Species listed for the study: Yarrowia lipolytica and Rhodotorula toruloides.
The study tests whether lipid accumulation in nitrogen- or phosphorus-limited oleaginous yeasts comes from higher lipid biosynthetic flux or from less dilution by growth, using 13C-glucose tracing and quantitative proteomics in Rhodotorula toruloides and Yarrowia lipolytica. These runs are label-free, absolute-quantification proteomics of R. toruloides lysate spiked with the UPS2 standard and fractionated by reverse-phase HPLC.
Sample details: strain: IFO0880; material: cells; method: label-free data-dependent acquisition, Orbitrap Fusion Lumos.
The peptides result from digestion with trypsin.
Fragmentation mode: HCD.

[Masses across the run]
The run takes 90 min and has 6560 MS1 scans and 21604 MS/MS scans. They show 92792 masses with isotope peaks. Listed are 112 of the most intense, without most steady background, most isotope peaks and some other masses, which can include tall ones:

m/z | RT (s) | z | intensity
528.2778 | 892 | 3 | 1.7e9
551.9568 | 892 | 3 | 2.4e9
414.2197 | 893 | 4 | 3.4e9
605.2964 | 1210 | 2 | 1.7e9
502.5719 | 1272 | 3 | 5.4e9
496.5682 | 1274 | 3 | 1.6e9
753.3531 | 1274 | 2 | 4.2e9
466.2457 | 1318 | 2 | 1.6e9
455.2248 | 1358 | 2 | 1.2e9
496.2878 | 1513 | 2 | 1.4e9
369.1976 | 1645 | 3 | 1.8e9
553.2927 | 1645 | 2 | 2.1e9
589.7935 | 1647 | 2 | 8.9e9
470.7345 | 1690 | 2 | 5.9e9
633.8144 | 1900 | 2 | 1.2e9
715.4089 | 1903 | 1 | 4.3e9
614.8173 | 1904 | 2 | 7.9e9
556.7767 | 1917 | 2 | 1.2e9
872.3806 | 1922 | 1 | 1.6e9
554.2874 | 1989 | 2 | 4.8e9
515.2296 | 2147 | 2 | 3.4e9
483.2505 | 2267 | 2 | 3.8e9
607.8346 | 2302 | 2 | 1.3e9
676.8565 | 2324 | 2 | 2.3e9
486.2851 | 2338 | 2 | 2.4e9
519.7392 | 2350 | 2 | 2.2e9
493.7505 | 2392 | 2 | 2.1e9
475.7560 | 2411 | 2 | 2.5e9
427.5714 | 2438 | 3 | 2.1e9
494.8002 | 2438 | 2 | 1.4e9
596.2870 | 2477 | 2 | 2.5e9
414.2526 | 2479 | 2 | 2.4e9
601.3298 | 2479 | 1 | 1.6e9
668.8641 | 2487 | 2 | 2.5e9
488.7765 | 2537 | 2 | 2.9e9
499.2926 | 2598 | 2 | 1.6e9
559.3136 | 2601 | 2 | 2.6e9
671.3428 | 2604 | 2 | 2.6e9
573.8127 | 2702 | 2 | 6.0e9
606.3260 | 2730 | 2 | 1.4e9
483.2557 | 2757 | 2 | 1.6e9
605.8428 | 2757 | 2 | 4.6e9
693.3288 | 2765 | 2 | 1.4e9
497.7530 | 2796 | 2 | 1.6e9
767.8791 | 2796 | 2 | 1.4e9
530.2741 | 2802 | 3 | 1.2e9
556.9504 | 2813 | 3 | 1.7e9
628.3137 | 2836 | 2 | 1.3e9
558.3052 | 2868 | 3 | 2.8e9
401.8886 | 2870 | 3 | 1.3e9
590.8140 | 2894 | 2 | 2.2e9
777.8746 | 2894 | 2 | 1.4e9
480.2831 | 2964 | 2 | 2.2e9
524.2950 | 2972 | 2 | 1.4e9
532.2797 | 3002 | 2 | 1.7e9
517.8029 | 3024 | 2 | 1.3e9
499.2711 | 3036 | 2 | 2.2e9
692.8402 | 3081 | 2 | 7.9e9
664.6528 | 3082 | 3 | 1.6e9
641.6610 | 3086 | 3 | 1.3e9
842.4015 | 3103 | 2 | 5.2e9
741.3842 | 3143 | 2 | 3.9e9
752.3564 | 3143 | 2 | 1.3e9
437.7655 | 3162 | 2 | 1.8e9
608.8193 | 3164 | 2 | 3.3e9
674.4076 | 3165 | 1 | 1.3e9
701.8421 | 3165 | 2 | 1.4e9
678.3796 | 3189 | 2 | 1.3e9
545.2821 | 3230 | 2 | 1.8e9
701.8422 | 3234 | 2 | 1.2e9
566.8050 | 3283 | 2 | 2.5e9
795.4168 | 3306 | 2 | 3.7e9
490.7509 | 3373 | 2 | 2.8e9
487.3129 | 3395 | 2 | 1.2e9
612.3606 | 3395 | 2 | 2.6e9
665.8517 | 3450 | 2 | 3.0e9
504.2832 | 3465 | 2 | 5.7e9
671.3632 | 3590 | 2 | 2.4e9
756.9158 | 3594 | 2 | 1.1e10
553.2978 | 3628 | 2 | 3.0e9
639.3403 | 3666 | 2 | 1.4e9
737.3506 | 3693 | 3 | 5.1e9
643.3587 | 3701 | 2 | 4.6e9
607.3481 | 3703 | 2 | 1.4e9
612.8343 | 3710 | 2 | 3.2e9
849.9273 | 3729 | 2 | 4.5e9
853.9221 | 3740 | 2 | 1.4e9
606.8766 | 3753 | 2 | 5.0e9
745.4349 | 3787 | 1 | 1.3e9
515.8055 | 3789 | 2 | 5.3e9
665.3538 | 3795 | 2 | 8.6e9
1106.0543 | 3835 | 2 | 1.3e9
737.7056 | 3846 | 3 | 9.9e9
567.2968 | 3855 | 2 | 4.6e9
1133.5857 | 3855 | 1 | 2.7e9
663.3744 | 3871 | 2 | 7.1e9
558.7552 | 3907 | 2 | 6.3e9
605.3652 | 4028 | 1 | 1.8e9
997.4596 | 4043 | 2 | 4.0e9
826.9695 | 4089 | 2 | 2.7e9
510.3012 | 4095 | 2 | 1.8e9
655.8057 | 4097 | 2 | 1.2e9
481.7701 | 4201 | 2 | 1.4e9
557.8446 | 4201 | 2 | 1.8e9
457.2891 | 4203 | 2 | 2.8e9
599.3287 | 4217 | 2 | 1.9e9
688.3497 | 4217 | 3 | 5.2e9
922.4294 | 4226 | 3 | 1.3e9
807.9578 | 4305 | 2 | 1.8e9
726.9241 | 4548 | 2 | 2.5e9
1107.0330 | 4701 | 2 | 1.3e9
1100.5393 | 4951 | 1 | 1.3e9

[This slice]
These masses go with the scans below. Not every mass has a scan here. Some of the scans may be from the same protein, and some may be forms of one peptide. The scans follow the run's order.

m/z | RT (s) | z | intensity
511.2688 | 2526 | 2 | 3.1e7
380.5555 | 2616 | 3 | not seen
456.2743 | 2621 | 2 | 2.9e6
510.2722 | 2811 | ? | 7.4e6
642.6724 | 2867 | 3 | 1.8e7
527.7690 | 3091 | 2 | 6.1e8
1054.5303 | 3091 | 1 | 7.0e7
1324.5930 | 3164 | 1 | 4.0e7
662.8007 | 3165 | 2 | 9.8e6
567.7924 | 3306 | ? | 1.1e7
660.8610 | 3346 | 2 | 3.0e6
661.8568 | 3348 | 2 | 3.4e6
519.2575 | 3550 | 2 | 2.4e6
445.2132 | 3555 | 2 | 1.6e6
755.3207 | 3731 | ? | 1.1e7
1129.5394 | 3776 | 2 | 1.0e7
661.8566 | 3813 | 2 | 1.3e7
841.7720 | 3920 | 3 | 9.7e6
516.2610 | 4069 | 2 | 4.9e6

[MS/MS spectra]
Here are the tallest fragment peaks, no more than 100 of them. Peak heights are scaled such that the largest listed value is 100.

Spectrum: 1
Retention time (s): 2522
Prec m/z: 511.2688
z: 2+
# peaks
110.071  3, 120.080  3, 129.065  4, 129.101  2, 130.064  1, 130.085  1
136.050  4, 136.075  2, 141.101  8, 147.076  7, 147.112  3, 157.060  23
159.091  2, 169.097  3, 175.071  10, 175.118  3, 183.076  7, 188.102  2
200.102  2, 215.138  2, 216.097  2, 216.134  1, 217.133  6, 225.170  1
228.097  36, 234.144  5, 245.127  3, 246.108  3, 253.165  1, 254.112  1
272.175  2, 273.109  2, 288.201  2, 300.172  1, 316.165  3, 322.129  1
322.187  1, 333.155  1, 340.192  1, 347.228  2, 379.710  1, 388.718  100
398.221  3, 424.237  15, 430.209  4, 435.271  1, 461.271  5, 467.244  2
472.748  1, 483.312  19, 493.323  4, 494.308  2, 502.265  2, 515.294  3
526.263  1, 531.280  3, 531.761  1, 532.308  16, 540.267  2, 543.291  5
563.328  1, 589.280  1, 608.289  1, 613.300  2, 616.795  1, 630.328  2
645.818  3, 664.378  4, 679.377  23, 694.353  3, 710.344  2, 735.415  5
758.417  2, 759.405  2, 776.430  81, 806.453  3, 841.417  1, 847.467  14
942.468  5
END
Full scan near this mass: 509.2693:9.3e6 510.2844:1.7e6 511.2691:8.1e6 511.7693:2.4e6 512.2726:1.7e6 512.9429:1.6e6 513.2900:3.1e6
Candidate sequences: {"SSAPFANLSK": 0.99}
Protein: BY PROTMAP: gi|342320351|gb|EGU12292.1| putative Tubulin binding protein [Rhodotorula glutinis ATCC 204091] (FGENESH: predicted gene_18.55, A0A0K3CRB4)
Ion assignments: 388.718 (y7++); 776.430 (y7); 228.097 (b3-H2O); 157.060 (b2-H2O); 679.377 (y6); 532.308 (y5); 424.237 (y8++); 847.467 (y8); 175.071 (b2); 141.101 (internal AP-CO); 147.076 (a2); 217.133 (internal PF-CO); 543.291 (internal PFANL); 234.144 (y2); 461.271 (y4); 430.209 (internal PFAN); 245.127 (internal PF); 120.080 (imm F); 147.112 (y1); 316.165 (internal APF); 169.097 (internal AP); 246.108 (b3); 502.265 (p-H2O++); 759.405 (y7-NH3); 129.101 (y1-H2O); 630.328 (internal PFANLS); 347.228 (y3); 758.417 (y7-H2O); 340.192 (y6++); 130.085 (y1-NH3); 333.155 (internal FAN); 379.710 (y7-H2O++); 216.134 (y2-H2O)

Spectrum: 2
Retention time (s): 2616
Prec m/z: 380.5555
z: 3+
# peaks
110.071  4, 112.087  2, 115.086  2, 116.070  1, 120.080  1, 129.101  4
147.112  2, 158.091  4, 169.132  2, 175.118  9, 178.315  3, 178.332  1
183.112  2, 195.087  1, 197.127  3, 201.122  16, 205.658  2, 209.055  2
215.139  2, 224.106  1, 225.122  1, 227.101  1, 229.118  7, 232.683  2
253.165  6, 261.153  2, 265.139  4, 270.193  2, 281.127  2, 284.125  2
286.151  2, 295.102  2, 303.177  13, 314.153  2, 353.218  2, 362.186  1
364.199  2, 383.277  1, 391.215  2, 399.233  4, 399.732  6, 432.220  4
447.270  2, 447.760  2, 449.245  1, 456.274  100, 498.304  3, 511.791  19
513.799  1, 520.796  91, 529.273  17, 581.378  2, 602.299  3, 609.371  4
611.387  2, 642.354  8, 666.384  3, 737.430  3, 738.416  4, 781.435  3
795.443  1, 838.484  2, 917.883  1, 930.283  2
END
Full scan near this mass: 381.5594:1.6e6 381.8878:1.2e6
Candidate sequences: {"VEIRLPEGAR": 0.99}
Protein: Dolichyl-diphosphooligosaccharide--protein glycosyltransferase subunit 1 (FGENESH: predicted gene_3.69, A0A0K3CAT3)
Ion assignments: 456.274 (y8++); 520.796 (y9++); 511.791 (y9-H2O++); 529.273 (y5); 201.122 (a2); 303.177 (y3); 175.118 (y1); 642.354 (y6); 229.118 (b2); 399.732 (y7++); 432.220 (y4); 265.139 (y5++); 158.091 (y1-NH3); 399.233 (internal EIR); 781.435 (y7-NH3); 498.304 (b4); 286.151 (y3-NH3); 447.270 (y8-H2O++); 611.387 (b5); 447.760 (b8++); 391.215 (y7-NH3++); 270.193 (internal IR); 284.125 (internal PEG); 112.087 (imm R-NH3); 383.277 (internal IRL); 227.101 (internal PE)

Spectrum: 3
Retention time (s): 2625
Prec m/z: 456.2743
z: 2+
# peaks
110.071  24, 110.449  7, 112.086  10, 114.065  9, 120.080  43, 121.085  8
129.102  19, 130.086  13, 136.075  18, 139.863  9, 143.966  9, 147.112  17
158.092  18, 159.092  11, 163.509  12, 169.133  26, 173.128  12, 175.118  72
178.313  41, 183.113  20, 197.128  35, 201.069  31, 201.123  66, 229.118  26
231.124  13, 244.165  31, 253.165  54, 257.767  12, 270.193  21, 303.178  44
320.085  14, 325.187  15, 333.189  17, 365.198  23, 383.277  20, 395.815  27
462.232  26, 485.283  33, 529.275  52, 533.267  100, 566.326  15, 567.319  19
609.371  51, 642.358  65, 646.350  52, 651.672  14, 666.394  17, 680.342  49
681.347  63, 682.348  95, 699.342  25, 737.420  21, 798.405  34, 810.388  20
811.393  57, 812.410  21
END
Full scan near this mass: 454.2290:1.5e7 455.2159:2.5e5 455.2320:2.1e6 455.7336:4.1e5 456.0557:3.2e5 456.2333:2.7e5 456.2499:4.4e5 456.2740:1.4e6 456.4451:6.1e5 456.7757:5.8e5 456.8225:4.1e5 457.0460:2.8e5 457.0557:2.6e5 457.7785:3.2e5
Relative to scan 2, this peptide measures about 228.11 Da lighter. Recurring here: that scan's y1, y3, y5 and y6. Shifted by that mass: scan 2's b4 to 270.193 (b2 here), b5 to 383.277 (b3 here).
Candidate sequences: {"IRLPEGAR": 0.98}
Protein: Dolichyl-diphosphooligosaccharide--protein glycosyltransferase subunit 1 (FGENESH: predicted gene_3.69, A0A0K3CAT3)
Ion assignments: 175.118 (y1); 642.358 (y6); 253.165 (b2-NH3); 529.275 (y5); 609.371 (b5); 303.178 (y3); 270.193 (b2); 383.277 (b3); 158.092 (y1-NH3); 666.394 (b6); 325.187 (b6-NH3++); 112.086 (imm R-NH3)

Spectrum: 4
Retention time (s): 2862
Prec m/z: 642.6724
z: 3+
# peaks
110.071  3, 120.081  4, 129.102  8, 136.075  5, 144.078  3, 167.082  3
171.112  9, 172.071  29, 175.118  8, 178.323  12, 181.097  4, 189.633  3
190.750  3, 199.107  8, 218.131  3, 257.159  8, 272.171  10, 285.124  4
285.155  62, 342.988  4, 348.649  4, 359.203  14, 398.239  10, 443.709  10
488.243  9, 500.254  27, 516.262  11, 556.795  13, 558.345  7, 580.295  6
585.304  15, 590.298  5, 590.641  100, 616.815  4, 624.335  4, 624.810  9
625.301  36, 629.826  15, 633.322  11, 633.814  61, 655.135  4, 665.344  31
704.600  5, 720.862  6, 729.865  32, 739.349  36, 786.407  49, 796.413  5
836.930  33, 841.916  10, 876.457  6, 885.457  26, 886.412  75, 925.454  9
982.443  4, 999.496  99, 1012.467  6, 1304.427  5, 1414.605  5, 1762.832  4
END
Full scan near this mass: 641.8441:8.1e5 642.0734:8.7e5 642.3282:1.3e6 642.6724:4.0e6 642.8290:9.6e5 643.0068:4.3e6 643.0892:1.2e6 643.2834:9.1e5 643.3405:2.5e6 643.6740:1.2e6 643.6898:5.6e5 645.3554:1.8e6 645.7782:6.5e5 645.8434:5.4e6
Candidate sequences: {"GVPTLEAVQPSSSDGGIRR": 0.99}
Protein: BY PROTMAP: gi|342320351|gb|EGU12292.1| putative Tubulin binding protein [Rhodotorula glutinis ATCC 204091] (FGENESH: predicted gene_18.55, A0A0K3CRB4)
Ion assignments: 590.641 (y17+++); 786.407 (y15++); 836.930 (y16++); 729.865 (y14++); 665.344 (y13++); 885.457 (y17++); 629.826 (y12++); 516.262 (y10++); 129.102 (a2); 175.118 (y1); 558.345 (y5); 720.862 (y14-H2O++); 580.295 (y11++)

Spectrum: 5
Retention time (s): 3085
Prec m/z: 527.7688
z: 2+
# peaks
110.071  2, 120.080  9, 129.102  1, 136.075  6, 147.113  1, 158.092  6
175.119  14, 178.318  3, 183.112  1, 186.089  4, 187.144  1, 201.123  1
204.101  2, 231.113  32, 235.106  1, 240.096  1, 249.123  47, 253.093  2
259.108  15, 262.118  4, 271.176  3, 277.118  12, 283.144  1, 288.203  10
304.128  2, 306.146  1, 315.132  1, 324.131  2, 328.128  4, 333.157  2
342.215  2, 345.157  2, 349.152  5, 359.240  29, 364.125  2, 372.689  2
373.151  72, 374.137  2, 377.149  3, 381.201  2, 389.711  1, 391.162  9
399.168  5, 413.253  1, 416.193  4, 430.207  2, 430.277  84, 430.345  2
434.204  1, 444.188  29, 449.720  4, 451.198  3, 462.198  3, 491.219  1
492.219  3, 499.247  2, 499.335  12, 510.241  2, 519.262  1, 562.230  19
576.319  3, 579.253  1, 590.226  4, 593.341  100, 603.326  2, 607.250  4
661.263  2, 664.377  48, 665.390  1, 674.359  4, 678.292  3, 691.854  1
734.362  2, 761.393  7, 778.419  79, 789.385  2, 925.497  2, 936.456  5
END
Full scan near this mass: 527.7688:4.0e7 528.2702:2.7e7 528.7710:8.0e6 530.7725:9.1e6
Candidate sequences: {"EFNAYAALR": 0.99}
Protein: BY PROTMAP: gi|472587440|gb|EMS24939.1| 60S ribosomal protein l13 [Rhodosporidium toruloides NP11] (FGENESH: predicted gene_2.717, A0A0K3CAL3)
Ion assignments: 593.341 (y5); 430.277 (y4); 778.419 (y7); 373.151 (b3-H2O); 664.377 (y6); 249.123 (a2); 359.240 (y3); 444.188 (b4-H2O); 259.108 (b2-H2O); 175.119 (y1); 277.118 (b2); 288.203 (y2); 391.162 (b3); 120.080 (imm F); 761.393 (y7-NH3); 136.075 (imm Y); 158.092 (y1-NH3); 349.152 (internal NAY); 186.089 (internal NA); 607.250 (b5-H2O); 262.118 (internal FN); 462.198 (b4); 271.176 (y2-NH3); 678.292 (b6-H2O); 576.319 (y5-NH3); 925.497 (y8); 342.215 (y3-NH3); 381.201 (y7-NH3++); 374.137 (b3-NH3); 333.157 (internal FNA); 389.711 (y7++); 306.146 (internal AYA); 413.253 (y4-NH3); 434.204 (a4); 235.106 (internal AY)

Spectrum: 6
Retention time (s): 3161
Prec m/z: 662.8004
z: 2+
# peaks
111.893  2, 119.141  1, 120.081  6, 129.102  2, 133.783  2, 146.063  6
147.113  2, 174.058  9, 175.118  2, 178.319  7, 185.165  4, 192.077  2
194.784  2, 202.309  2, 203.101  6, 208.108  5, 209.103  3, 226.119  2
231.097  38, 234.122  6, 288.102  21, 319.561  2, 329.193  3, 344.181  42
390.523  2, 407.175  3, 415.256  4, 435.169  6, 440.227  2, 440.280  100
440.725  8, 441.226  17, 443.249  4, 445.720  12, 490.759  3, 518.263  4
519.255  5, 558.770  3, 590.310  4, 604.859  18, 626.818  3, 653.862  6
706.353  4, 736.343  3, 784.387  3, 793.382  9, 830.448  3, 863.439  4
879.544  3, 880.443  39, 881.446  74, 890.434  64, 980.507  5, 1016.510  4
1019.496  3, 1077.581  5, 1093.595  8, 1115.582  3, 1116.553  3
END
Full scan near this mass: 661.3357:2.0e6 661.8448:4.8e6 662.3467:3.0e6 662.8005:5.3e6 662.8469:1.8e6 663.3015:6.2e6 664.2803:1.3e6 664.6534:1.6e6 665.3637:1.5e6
Candidate sequences: {"[Acetyl]-MNFPSSTSAANR": 0.90}
Protein: Trafficking protein particle complex subunit BET3 (RHTO0S_02e03972g, A0A061AG75)
Ion assignments: 890.434 (y9); 288.102 (b2); 445.720 (y9++); 174.058 (b1); 793.382 (y8); 146.063 (a1); 120.081 (imm F); 435.169 (b3); 519.255 (y10++); 518.263 (y5); 706.353 (y7); 407.175 (a3); 1019.496 (y10-H2O); 175.118 (y1)

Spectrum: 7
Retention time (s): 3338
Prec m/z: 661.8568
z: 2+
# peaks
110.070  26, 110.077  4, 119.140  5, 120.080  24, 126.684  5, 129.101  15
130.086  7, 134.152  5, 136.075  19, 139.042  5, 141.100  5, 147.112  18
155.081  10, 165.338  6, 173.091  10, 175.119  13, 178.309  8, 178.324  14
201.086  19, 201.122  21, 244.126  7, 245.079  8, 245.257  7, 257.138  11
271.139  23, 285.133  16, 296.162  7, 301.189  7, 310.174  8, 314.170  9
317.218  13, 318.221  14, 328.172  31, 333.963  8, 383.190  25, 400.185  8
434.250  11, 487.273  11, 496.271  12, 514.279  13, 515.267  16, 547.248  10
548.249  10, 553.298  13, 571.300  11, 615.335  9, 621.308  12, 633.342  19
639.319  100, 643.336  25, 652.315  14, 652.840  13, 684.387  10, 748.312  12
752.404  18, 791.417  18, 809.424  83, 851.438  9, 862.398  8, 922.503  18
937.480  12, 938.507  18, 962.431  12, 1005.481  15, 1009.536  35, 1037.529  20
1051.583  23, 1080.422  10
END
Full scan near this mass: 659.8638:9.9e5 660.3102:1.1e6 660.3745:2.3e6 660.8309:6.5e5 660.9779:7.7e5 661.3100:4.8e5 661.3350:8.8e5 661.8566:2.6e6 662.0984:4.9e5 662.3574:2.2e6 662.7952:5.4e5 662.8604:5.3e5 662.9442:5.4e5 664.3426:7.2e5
Candidate sequences: {"EALSIGIPVDH[Oxidation]R": 0.75, "something else": 0.25}
Protein: BY PROTMAP: gi|472587440|gb|EMS24939.1| 60S ribosomal protein l13 [Rhodosporidium toruloides NP11] (FGENESH: predicted gene_2.717, A0A0K3CAL3), if the peptide is right
Ion assignments: 639.319 (y5); 809.424 (y7); 1009.536 (y9); 328.172 (y2); 110.070 (imm H); 383.190 (b4-H2O); 201.122 (internal LS); 201.086 (b2); 791.417 (y7-H2O); 922.503 (y8); 752.404 (y6); 553.298 (b6-H2O); 514.279 (b5); 175.119 (y1); 652.840 (p-H2O++); 496.271 (b5-H2O); 621.308 (y5-H2O); 571.300 (b6); 173.091 (a2); 684.387 (b7); 314.170 (b3); 296.162 (b3-H2O)

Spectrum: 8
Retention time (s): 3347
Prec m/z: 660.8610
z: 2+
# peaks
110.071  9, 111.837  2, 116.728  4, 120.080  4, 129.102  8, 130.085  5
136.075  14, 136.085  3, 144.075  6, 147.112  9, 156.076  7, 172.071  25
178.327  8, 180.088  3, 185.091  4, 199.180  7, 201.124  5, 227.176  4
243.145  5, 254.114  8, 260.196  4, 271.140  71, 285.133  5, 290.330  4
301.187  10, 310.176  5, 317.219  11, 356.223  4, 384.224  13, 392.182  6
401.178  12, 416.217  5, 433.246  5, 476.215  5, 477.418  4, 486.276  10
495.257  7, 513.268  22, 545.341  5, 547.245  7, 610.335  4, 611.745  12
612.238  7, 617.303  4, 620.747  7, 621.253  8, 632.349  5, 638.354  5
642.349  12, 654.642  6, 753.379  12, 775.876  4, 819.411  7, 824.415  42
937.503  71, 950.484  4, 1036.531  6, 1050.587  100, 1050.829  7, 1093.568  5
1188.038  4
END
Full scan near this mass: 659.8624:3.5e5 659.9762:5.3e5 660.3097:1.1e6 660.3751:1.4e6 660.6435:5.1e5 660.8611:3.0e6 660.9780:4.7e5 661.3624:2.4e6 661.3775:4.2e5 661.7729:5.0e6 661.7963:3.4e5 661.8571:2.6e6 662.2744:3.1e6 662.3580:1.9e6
Candidate sequences: {"NGVILADNTLYK": 0.99}
Protein: BY PROTMAP: gi|472581682|gb|EMS19405.1| caffeoyl-CoA O-methyltransferase [Rhodosporidium toruloides NP11] gi|647398355|emb|CDR42194.1| RHTO0S06e10814g1_1 [Rhodosporidium toruloides] (FGENESH: predicted gene_3.613, A0A0K3CGM6)
Ion assignments: 1050.587 (y9); 271.140 (b3); 937.503 (y8); 824.415 (y7); 172.071 (b2); 136.075 (imm Y); 384.224 (b4); 753.379 (y6); 147.112 (y1); 129.102 (y1-H2O); 254.114 (b3-NH3); 199.180 (internal IL-CO); 144.075 (a2); 638.354 (y5); 130.085 (y1-NH3); 243.145 (a3); 310.176 (y2); 227.176 (internal IL)

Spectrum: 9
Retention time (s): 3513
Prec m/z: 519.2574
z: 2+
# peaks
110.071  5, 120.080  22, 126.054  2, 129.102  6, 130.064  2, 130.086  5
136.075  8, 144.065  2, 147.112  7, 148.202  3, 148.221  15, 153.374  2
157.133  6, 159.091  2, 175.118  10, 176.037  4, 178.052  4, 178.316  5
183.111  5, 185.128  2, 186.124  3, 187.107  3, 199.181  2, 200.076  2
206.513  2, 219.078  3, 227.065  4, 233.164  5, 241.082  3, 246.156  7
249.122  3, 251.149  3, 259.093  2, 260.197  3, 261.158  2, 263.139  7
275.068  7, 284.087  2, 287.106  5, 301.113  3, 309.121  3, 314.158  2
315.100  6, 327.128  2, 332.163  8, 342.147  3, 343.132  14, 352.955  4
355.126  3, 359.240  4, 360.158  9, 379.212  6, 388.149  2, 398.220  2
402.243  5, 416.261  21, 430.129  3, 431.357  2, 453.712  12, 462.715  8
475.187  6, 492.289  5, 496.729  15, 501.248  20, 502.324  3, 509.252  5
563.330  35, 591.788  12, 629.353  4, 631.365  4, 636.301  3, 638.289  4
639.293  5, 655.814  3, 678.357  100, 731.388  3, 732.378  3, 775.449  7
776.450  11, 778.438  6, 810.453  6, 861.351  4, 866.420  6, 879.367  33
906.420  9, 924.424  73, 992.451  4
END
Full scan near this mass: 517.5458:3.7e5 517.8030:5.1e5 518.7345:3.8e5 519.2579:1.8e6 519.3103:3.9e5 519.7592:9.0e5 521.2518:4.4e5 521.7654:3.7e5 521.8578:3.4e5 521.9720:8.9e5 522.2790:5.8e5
Candidate sequences: unidentified

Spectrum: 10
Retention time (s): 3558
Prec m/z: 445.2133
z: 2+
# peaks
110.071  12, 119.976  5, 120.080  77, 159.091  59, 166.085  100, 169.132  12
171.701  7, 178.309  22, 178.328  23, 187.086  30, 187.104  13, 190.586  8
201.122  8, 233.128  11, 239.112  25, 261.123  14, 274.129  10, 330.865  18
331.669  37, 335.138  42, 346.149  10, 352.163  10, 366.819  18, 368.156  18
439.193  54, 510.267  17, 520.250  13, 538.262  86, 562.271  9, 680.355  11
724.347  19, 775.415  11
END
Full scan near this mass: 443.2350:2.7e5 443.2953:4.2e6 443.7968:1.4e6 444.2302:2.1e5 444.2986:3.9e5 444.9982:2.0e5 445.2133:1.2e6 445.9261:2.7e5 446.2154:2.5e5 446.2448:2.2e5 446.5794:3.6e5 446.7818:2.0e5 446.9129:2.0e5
Candidate sequences: {"THEAVWF": 0.98}
Protein: FGENESH: predicted gene_6.216 protein (FGENESH: predicted gene_6.216, A0A061B553)
Ion assignments: 166.085 (y1); 538.262 (b5); 120.080 (imm F); 159.091 (imm W); 439.193 (b4); 239.112 (b2); 724.347 (b6); 368.156 (b3); 510.267 (a5); 520.250 (b5-H2O); 110.071 (imm H); 352.163 (y2)

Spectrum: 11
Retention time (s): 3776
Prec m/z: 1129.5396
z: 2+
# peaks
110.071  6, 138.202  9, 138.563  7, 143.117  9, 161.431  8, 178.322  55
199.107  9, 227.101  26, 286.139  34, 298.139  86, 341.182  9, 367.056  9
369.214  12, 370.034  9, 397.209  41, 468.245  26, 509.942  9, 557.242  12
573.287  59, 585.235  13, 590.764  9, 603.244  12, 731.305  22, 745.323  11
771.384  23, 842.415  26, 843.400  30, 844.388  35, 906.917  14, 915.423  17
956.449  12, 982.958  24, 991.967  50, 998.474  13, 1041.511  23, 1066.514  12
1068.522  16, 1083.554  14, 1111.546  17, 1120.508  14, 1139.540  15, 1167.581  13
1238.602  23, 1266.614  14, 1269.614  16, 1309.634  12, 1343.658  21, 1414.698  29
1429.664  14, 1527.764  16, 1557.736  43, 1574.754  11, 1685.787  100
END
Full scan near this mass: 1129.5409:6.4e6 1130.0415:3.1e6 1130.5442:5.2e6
Candidate sequences: {"VADMGEQLATIHYQQPEAVAS": 0.99}
Protein: Dolichyl-diphosphooligosaccharide--protein glycosyltransferase subunit 1 (FGENESH: predicted gene_3.69, A0A0K3CAT3)
Ion assignments: 1685.787 (b15); 298.139 (internal PEA); 573.287 (y6); 991.967 (b18++); 1557.736 (b14); 397.209 (internal PEAV); 844.388 (b8); 286.139 (b3); 843.400 (b15++); 1414.698 (y13); 468.245 (internal PEAVA); 227.101 (internal PE); 982.958 (b18-H2O++); 1041.511 (b19++); 731.305 (b7); 1343.658 (y12); 1111.546 (b11-H2O); 915.423 (b9); 1429.664 (b13); 1266.614 (b12); 585.235 (b6-H2O); 557.242 (internal HYQQ); 603.244 (b6); 956.449 (b17++); 143.117 (a2); 199.107 (internal PE-CO); 110.071 (imm H)

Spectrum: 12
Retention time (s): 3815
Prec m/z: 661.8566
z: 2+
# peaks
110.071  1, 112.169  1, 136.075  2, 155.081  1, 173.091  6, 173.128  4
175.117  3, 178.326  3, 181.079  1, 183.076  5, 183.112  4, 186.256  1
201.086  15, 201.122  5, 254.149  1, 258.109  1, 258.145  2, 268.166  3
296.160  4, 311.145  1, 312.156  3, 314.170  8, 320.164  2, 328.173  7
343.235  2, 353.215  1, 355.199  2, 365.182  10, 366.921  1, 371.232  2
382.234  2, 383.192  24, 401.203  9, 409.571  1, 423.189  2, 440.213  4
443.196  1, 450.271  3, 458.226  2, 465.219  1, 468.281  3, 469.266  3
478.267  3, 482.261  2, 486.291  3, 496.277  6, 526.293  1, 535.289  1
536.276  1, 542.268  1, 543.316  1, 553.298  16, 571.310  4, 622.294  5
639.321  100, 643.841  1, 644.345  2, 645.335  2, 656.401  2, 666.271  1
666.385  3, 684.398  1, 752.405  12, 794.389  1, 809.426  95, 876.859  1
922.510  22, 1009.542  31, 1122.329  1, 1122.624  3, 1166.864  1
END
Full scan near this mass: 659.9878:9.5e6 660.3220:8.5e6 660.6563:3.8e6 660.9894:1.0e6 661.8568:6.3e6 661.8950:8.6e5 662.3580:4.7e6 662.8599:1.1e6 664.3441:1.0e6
Candidate sequences: {"EALSIGIPVDH[Oxidation]R": 0.90}
Protein: BY PROTMAP: gi|472587440|gb|EMS24939.1| 60S ribosomal protein l13 [Rhodosporidium toruloides NP11] (FGENESH: predicted gene_2.717, A0A0K3CAL3)
Ion assignments: 639.321 (y5); 809.426 (y7); 1009.542 (y9); 383.192 (b4-H2O); 922.510 (y8); 553.298 (b6-H2O); 201.086 (b2); 752.405 (y6); 401.203 (b4); 314.170 (b3); 328.173 (y2); 496.277 (b5-H2O); 173.091 (a2); 183.076 (b2-H2O); 622.294 (y5-NH3); 201.122 (internal LS); 173.128 (internal LS-CO); 296.160 (b3-H2O); 183.112 (internal LS-H2O); 571.310 (b6); 175.117 (y1); 666.385 (b7-H2O); 268.166 (internal GIP); 1122.624 (y10); 312.156 (internal PVD); 258.145 (internal SIG); 656.401 (a7); 684.398 (b7); 543.316 (a6); 443.196 (y3); 311.145 (y2-NH3); 542.268 (y4); 110.071 (imm H)

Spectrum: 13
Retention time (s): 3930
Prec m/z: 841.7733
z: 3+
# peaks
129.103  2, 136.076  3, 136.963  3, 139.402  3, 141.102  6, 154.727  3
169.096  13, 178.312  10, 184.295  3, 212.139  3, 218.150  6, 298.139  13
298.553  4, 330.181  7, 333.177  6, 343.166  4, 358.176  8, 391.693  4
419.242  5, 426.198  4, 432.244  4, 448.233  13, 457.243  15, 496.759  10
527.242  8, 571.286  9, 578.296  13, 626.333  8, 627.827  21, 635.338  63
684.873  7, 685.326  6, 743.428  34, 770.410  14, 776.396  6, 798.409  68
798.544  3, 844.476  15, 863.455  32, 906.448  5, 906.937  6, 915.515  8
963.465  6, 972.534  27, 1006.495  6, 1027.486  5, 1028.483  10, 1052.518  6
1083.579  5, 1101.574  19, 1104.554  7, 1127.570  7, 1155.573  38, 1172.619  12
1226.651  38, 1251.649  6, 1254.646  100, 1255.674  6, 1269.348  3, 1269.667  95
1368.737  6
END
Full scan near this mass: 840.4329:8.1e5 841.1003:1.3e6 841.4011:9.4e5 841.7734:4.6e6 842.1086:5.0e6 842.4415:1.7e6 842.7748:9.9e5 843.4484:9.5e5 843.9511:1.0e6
Candidate sequences: {"LRDDGQLPPYVPAEGATPTLVDAK": 0.99}
Protein: Uncharacterized protein (FGENESH: predicted gene_12.57, A0A0K3CS74)
Ion assignments: 1254.646 (b11); 1269.667 (y13); 798.409 (b7); 635.338 (y13++); 1226.651 (a11); 1155.573 (b10); 743.428 (y7); 863.455 (y17++); 972.534 (y10); 627.827 (b11++); 1101.574 (y11); 844.476 (y8); 457.243 (internal PPYV); 770.410 (a7); 169.096 (internal PA); 578.296 (b10++); 298.139 (internal PAE); 448.233 (b8++); 1172.619 (y12); 496.759 (b9++); 626.333 (y13-H2O++); 527.242 (internal PAEGAT); 358.176 (internal PPY); 915.515 (y9); 684.873 (y14++); 1127.570 (y22++); 333.177 (y3); 141.102 (internal PA-CO); 1251.649 (y13-H2O); 776.396 (b14++); 1368.737 (y14); 685.326 (b6); 218.150 (y2); 432.244 (y4); 426.198 (internal PAEGA); 343.166 (b6++); 136.076 (imm Y); 129.103 (y1-H2O)

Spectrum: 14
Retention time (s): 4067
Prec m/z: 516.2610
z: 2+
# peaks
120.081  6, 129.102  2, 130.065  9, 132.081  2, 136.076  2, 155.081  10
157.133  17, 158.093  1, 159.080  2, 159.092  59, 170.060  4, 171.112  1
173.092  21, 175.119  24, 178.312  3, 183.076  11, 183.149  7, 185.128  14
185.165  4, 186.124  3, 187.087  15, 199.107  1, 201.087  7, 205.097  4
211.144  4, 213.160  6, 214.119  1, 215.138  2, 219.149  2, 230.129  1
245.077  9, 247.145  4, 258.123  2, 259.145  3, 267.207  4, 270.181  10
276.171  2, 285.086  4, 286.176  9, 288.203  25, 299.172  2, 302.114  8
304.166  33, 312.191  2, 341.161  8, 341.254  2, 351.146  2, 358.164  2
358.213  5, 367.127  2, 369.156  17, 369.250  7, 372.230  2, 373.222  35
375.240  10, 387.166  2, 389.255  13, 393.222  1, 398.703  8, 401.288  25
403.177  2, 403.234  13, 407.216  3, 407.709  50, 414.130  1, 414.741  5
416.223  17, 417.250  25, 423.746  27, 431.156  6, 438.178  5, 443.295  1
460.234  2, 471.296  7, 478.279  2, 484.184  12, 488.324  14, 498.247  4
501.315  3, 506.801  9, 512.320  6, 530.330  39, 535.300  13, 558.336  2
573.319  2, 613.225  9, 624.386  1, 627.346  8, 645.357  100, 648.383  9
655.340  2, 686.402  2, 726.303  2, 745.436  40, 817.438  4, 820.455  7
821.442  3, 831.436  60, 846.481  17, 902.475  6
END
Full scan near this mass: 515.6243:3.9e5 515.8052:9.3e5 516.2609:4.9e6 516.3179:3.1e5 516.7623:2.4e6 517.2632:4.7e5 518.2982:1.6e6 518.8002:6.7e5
Candidate sequences: {"EAWDELLR": 0.98}
Protein: BY PROTMAP: gi|472581682|gb|EMS19405.1| caffeoyl-CoA O-methyltransferase [Rhodosporidium toruloides NP11] gi|647398355|emb|CDR42194.1| RHTO0S06e10814g1_1 [Rhodosporidium toruloides] (FGENESH: predicted gene_3.613, A0A0K3CGM6)
Ion assignments: 645.357 (y5); 831.436 (y6); 159.092 (imm W); 407.709 (y6-NH3++); 530.330 (y4); 401.288 (y3); 288.203 (y2); 175.119 (y1); 173.092 (a2); 416.223 (y6++); 369.156 (b3-H2O); 484.184 (b4-H2O); 183.076 (b2-H2O); 613.225 (b5-H2O); 245.077 (internal DE); 302.114 (internal WD); 627.346 (y5-H2O); 201.087 (b2); 902.475 (y7); 512.320 (y4-H2O); 431.156 (internal WDE); 407.216 (y6-H2O++); 258.123 (internal AW); 387.166 (b3); 726.303 (b6-H2O); 230.129 (internal AW-CO); 158.093 (y1-NH3)

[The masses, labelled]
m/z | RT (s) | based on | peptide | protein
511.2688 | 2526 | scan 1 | SSAPFANLSK | BY PROTMAP: gi|342320351|gb|EGU12292.1| putative Tubulin binding protein [Rhodotorula glutinis ATCC 204091] (A0A0K3CRB4)
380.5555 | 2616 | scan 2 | VEIRLPEGAR | Dolichyl-diphosphooligosaccharide--protein glycosyltransferase subunit 1 (A0A0K3CAT3)
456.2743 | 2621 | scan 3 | IRLPEGAR | Dolichyl-diphosphooligosaccharide--protein glycosyltransferase subunit 1 (A0A0K3CAT3)
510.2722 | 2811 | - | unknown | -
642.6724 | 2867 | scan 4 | GVPTLEAVQPSSSDGGIRR | BY PROTMAP: gi|342320351|gb|EGU12292.1| putative Tubulin binding protein [Rhodotorula glutinis ATCC 204091] (A0A0K3CRB4)
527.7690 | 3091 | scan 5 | EFNAYAALR | BY PROTMAP: gi|472587440|gb|EMS24939.1| 60S ribosomal protein l13 [Rhodosporidium toruloides NP11] (A0A0K3CAL3)
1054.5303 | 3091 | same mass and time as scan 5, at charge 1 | EFNAYAALR | BY PROTMAP: gi|472587440|gb|EMS24939.1| 60S ribosomal protein l13 [Rhodosporidium toruloides NP11] (A0A0K3CAL3)
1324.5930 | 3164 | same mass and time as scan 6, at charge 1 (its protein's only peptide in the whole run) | [Acetyl]-MNFPSSTSAANR | Trafficking protein particle complex subunit BET3 (A0A061AG75) (rests on one peptide)
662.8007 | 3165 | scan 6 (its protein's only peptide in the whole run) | [Acetyl]-MNFPSSTSAANR | Trafficking protein particle complex subunit BET3 (A0A061AG75) (rests on one peptide)
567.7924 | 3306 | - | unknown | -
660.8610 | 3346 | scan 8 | NGVILADNTLYK | BY PROTMAP: gi|472581682|gb|EMS19405.1| caffeoyl-CoA O-methyltransferase [Rhodosporidium toruloides NP11] gi|647398355|emb|CDR42194.1| RHTO0S06e10814g1_1 [Rhodosporidium toruloides] (A0A0K3CGM6)
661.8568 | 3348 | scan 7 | EALSIGIPVDH[Oxidation]R (uncertain) | BY PROTMAP: gi|472587440|gb|EMS24939.1| 60S ribosomal protein l13 [Rhodosporidium toruloides NP11] (A0A0K3CAL3), if the peptide is right
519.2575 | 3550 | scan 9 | unknown | -
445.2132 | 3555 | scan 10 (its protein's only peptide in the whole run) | THEAVWF | FGENESH: predicted gene_6.216 protein (A0A061B553) (rests on one peptide)
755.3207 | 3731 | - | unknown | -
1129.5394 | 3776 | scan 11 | VADMGEQLATIHYQQPEAVAS | Dolichyl-diphosphooligosaccharide--protein glycosyltransferase subunit 1 (A0A0K3CAT3)
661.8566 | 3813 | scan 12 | EALSIGIPVDH[Oxidation]R | BY PROTMAP: gi|472587440|gb|EMS24939.1| 60S ribosomal protein l13 [Rhodosporidium toruloides NP11] (A0A0K3CAL3)
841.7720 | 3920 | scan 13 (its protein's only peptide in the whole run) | LRDDGQLPPYVPAEGATPTLVDAK | Uncharacterized protein (A0A0K3CS74) (rests on one peptide)
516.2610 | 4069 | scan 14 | EAWDELLR | BY PROTMAP: gi|472581682|gb|EMS19405.1| caffeoyl-CoA O-methyltransferase [Rhodosporidium toruloides NP11] gi|647398355|emb|CDR42194.1| RHTO0S06e10814g1_1 [Rhodosporidium toruloides] (A0A0K3CGM6)

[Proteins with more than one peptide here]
- Scans 1 and 4: 2 peptides of BY PROTMAP: gi|342320351|gb|EGU12292.1| putative Tubulin binding protein [Rhodotorula glutinis ATCC 204091] (FGENESH: predicted gene_18.55, A0A0K3CRB4). These scans cover residues 288-306 and 1653-1662 of its 2701 residues.
- Scans 2, 3 and 11: 3 peptides of Dolichyl-diphosphooligosaccharide--protein glycosyltransferase subunit 1 (FGENESH: predicted gene_3.69, A0A0K3CAT3). These scans cover residues 219-239 and 399-408 of its 515 residues.
- Scans 5 and 12: 2 peptides of BY PROTMAP: gi|472587440|gb|EMS24939.1| 60S ribosomal protein l13 [Rhodosporidium toruloides NP11] (FGENESH: predicted gene_2.717, A0A0K3CAL3). These scans cover residues 95-106 and 181-189 of its 217 residues. Scan 7 may belong here too.
- Scans 8 and 14: 2 peptides of BY PROTMAP: gi|472581682|gb|EMS19405.1| caffeoyl-CoA O-methyltransferase [Rhodosporidium toruloides NP11] gi|647398355|emb|CDR42194.1| RHTO0S06e10814g1_1 [Rhodosporidium toruloides] (FGENESH: predicted gene_3.613, A0A0K3CGM6). These scans cover residues 74-81 and 226-237 of its 301 residues.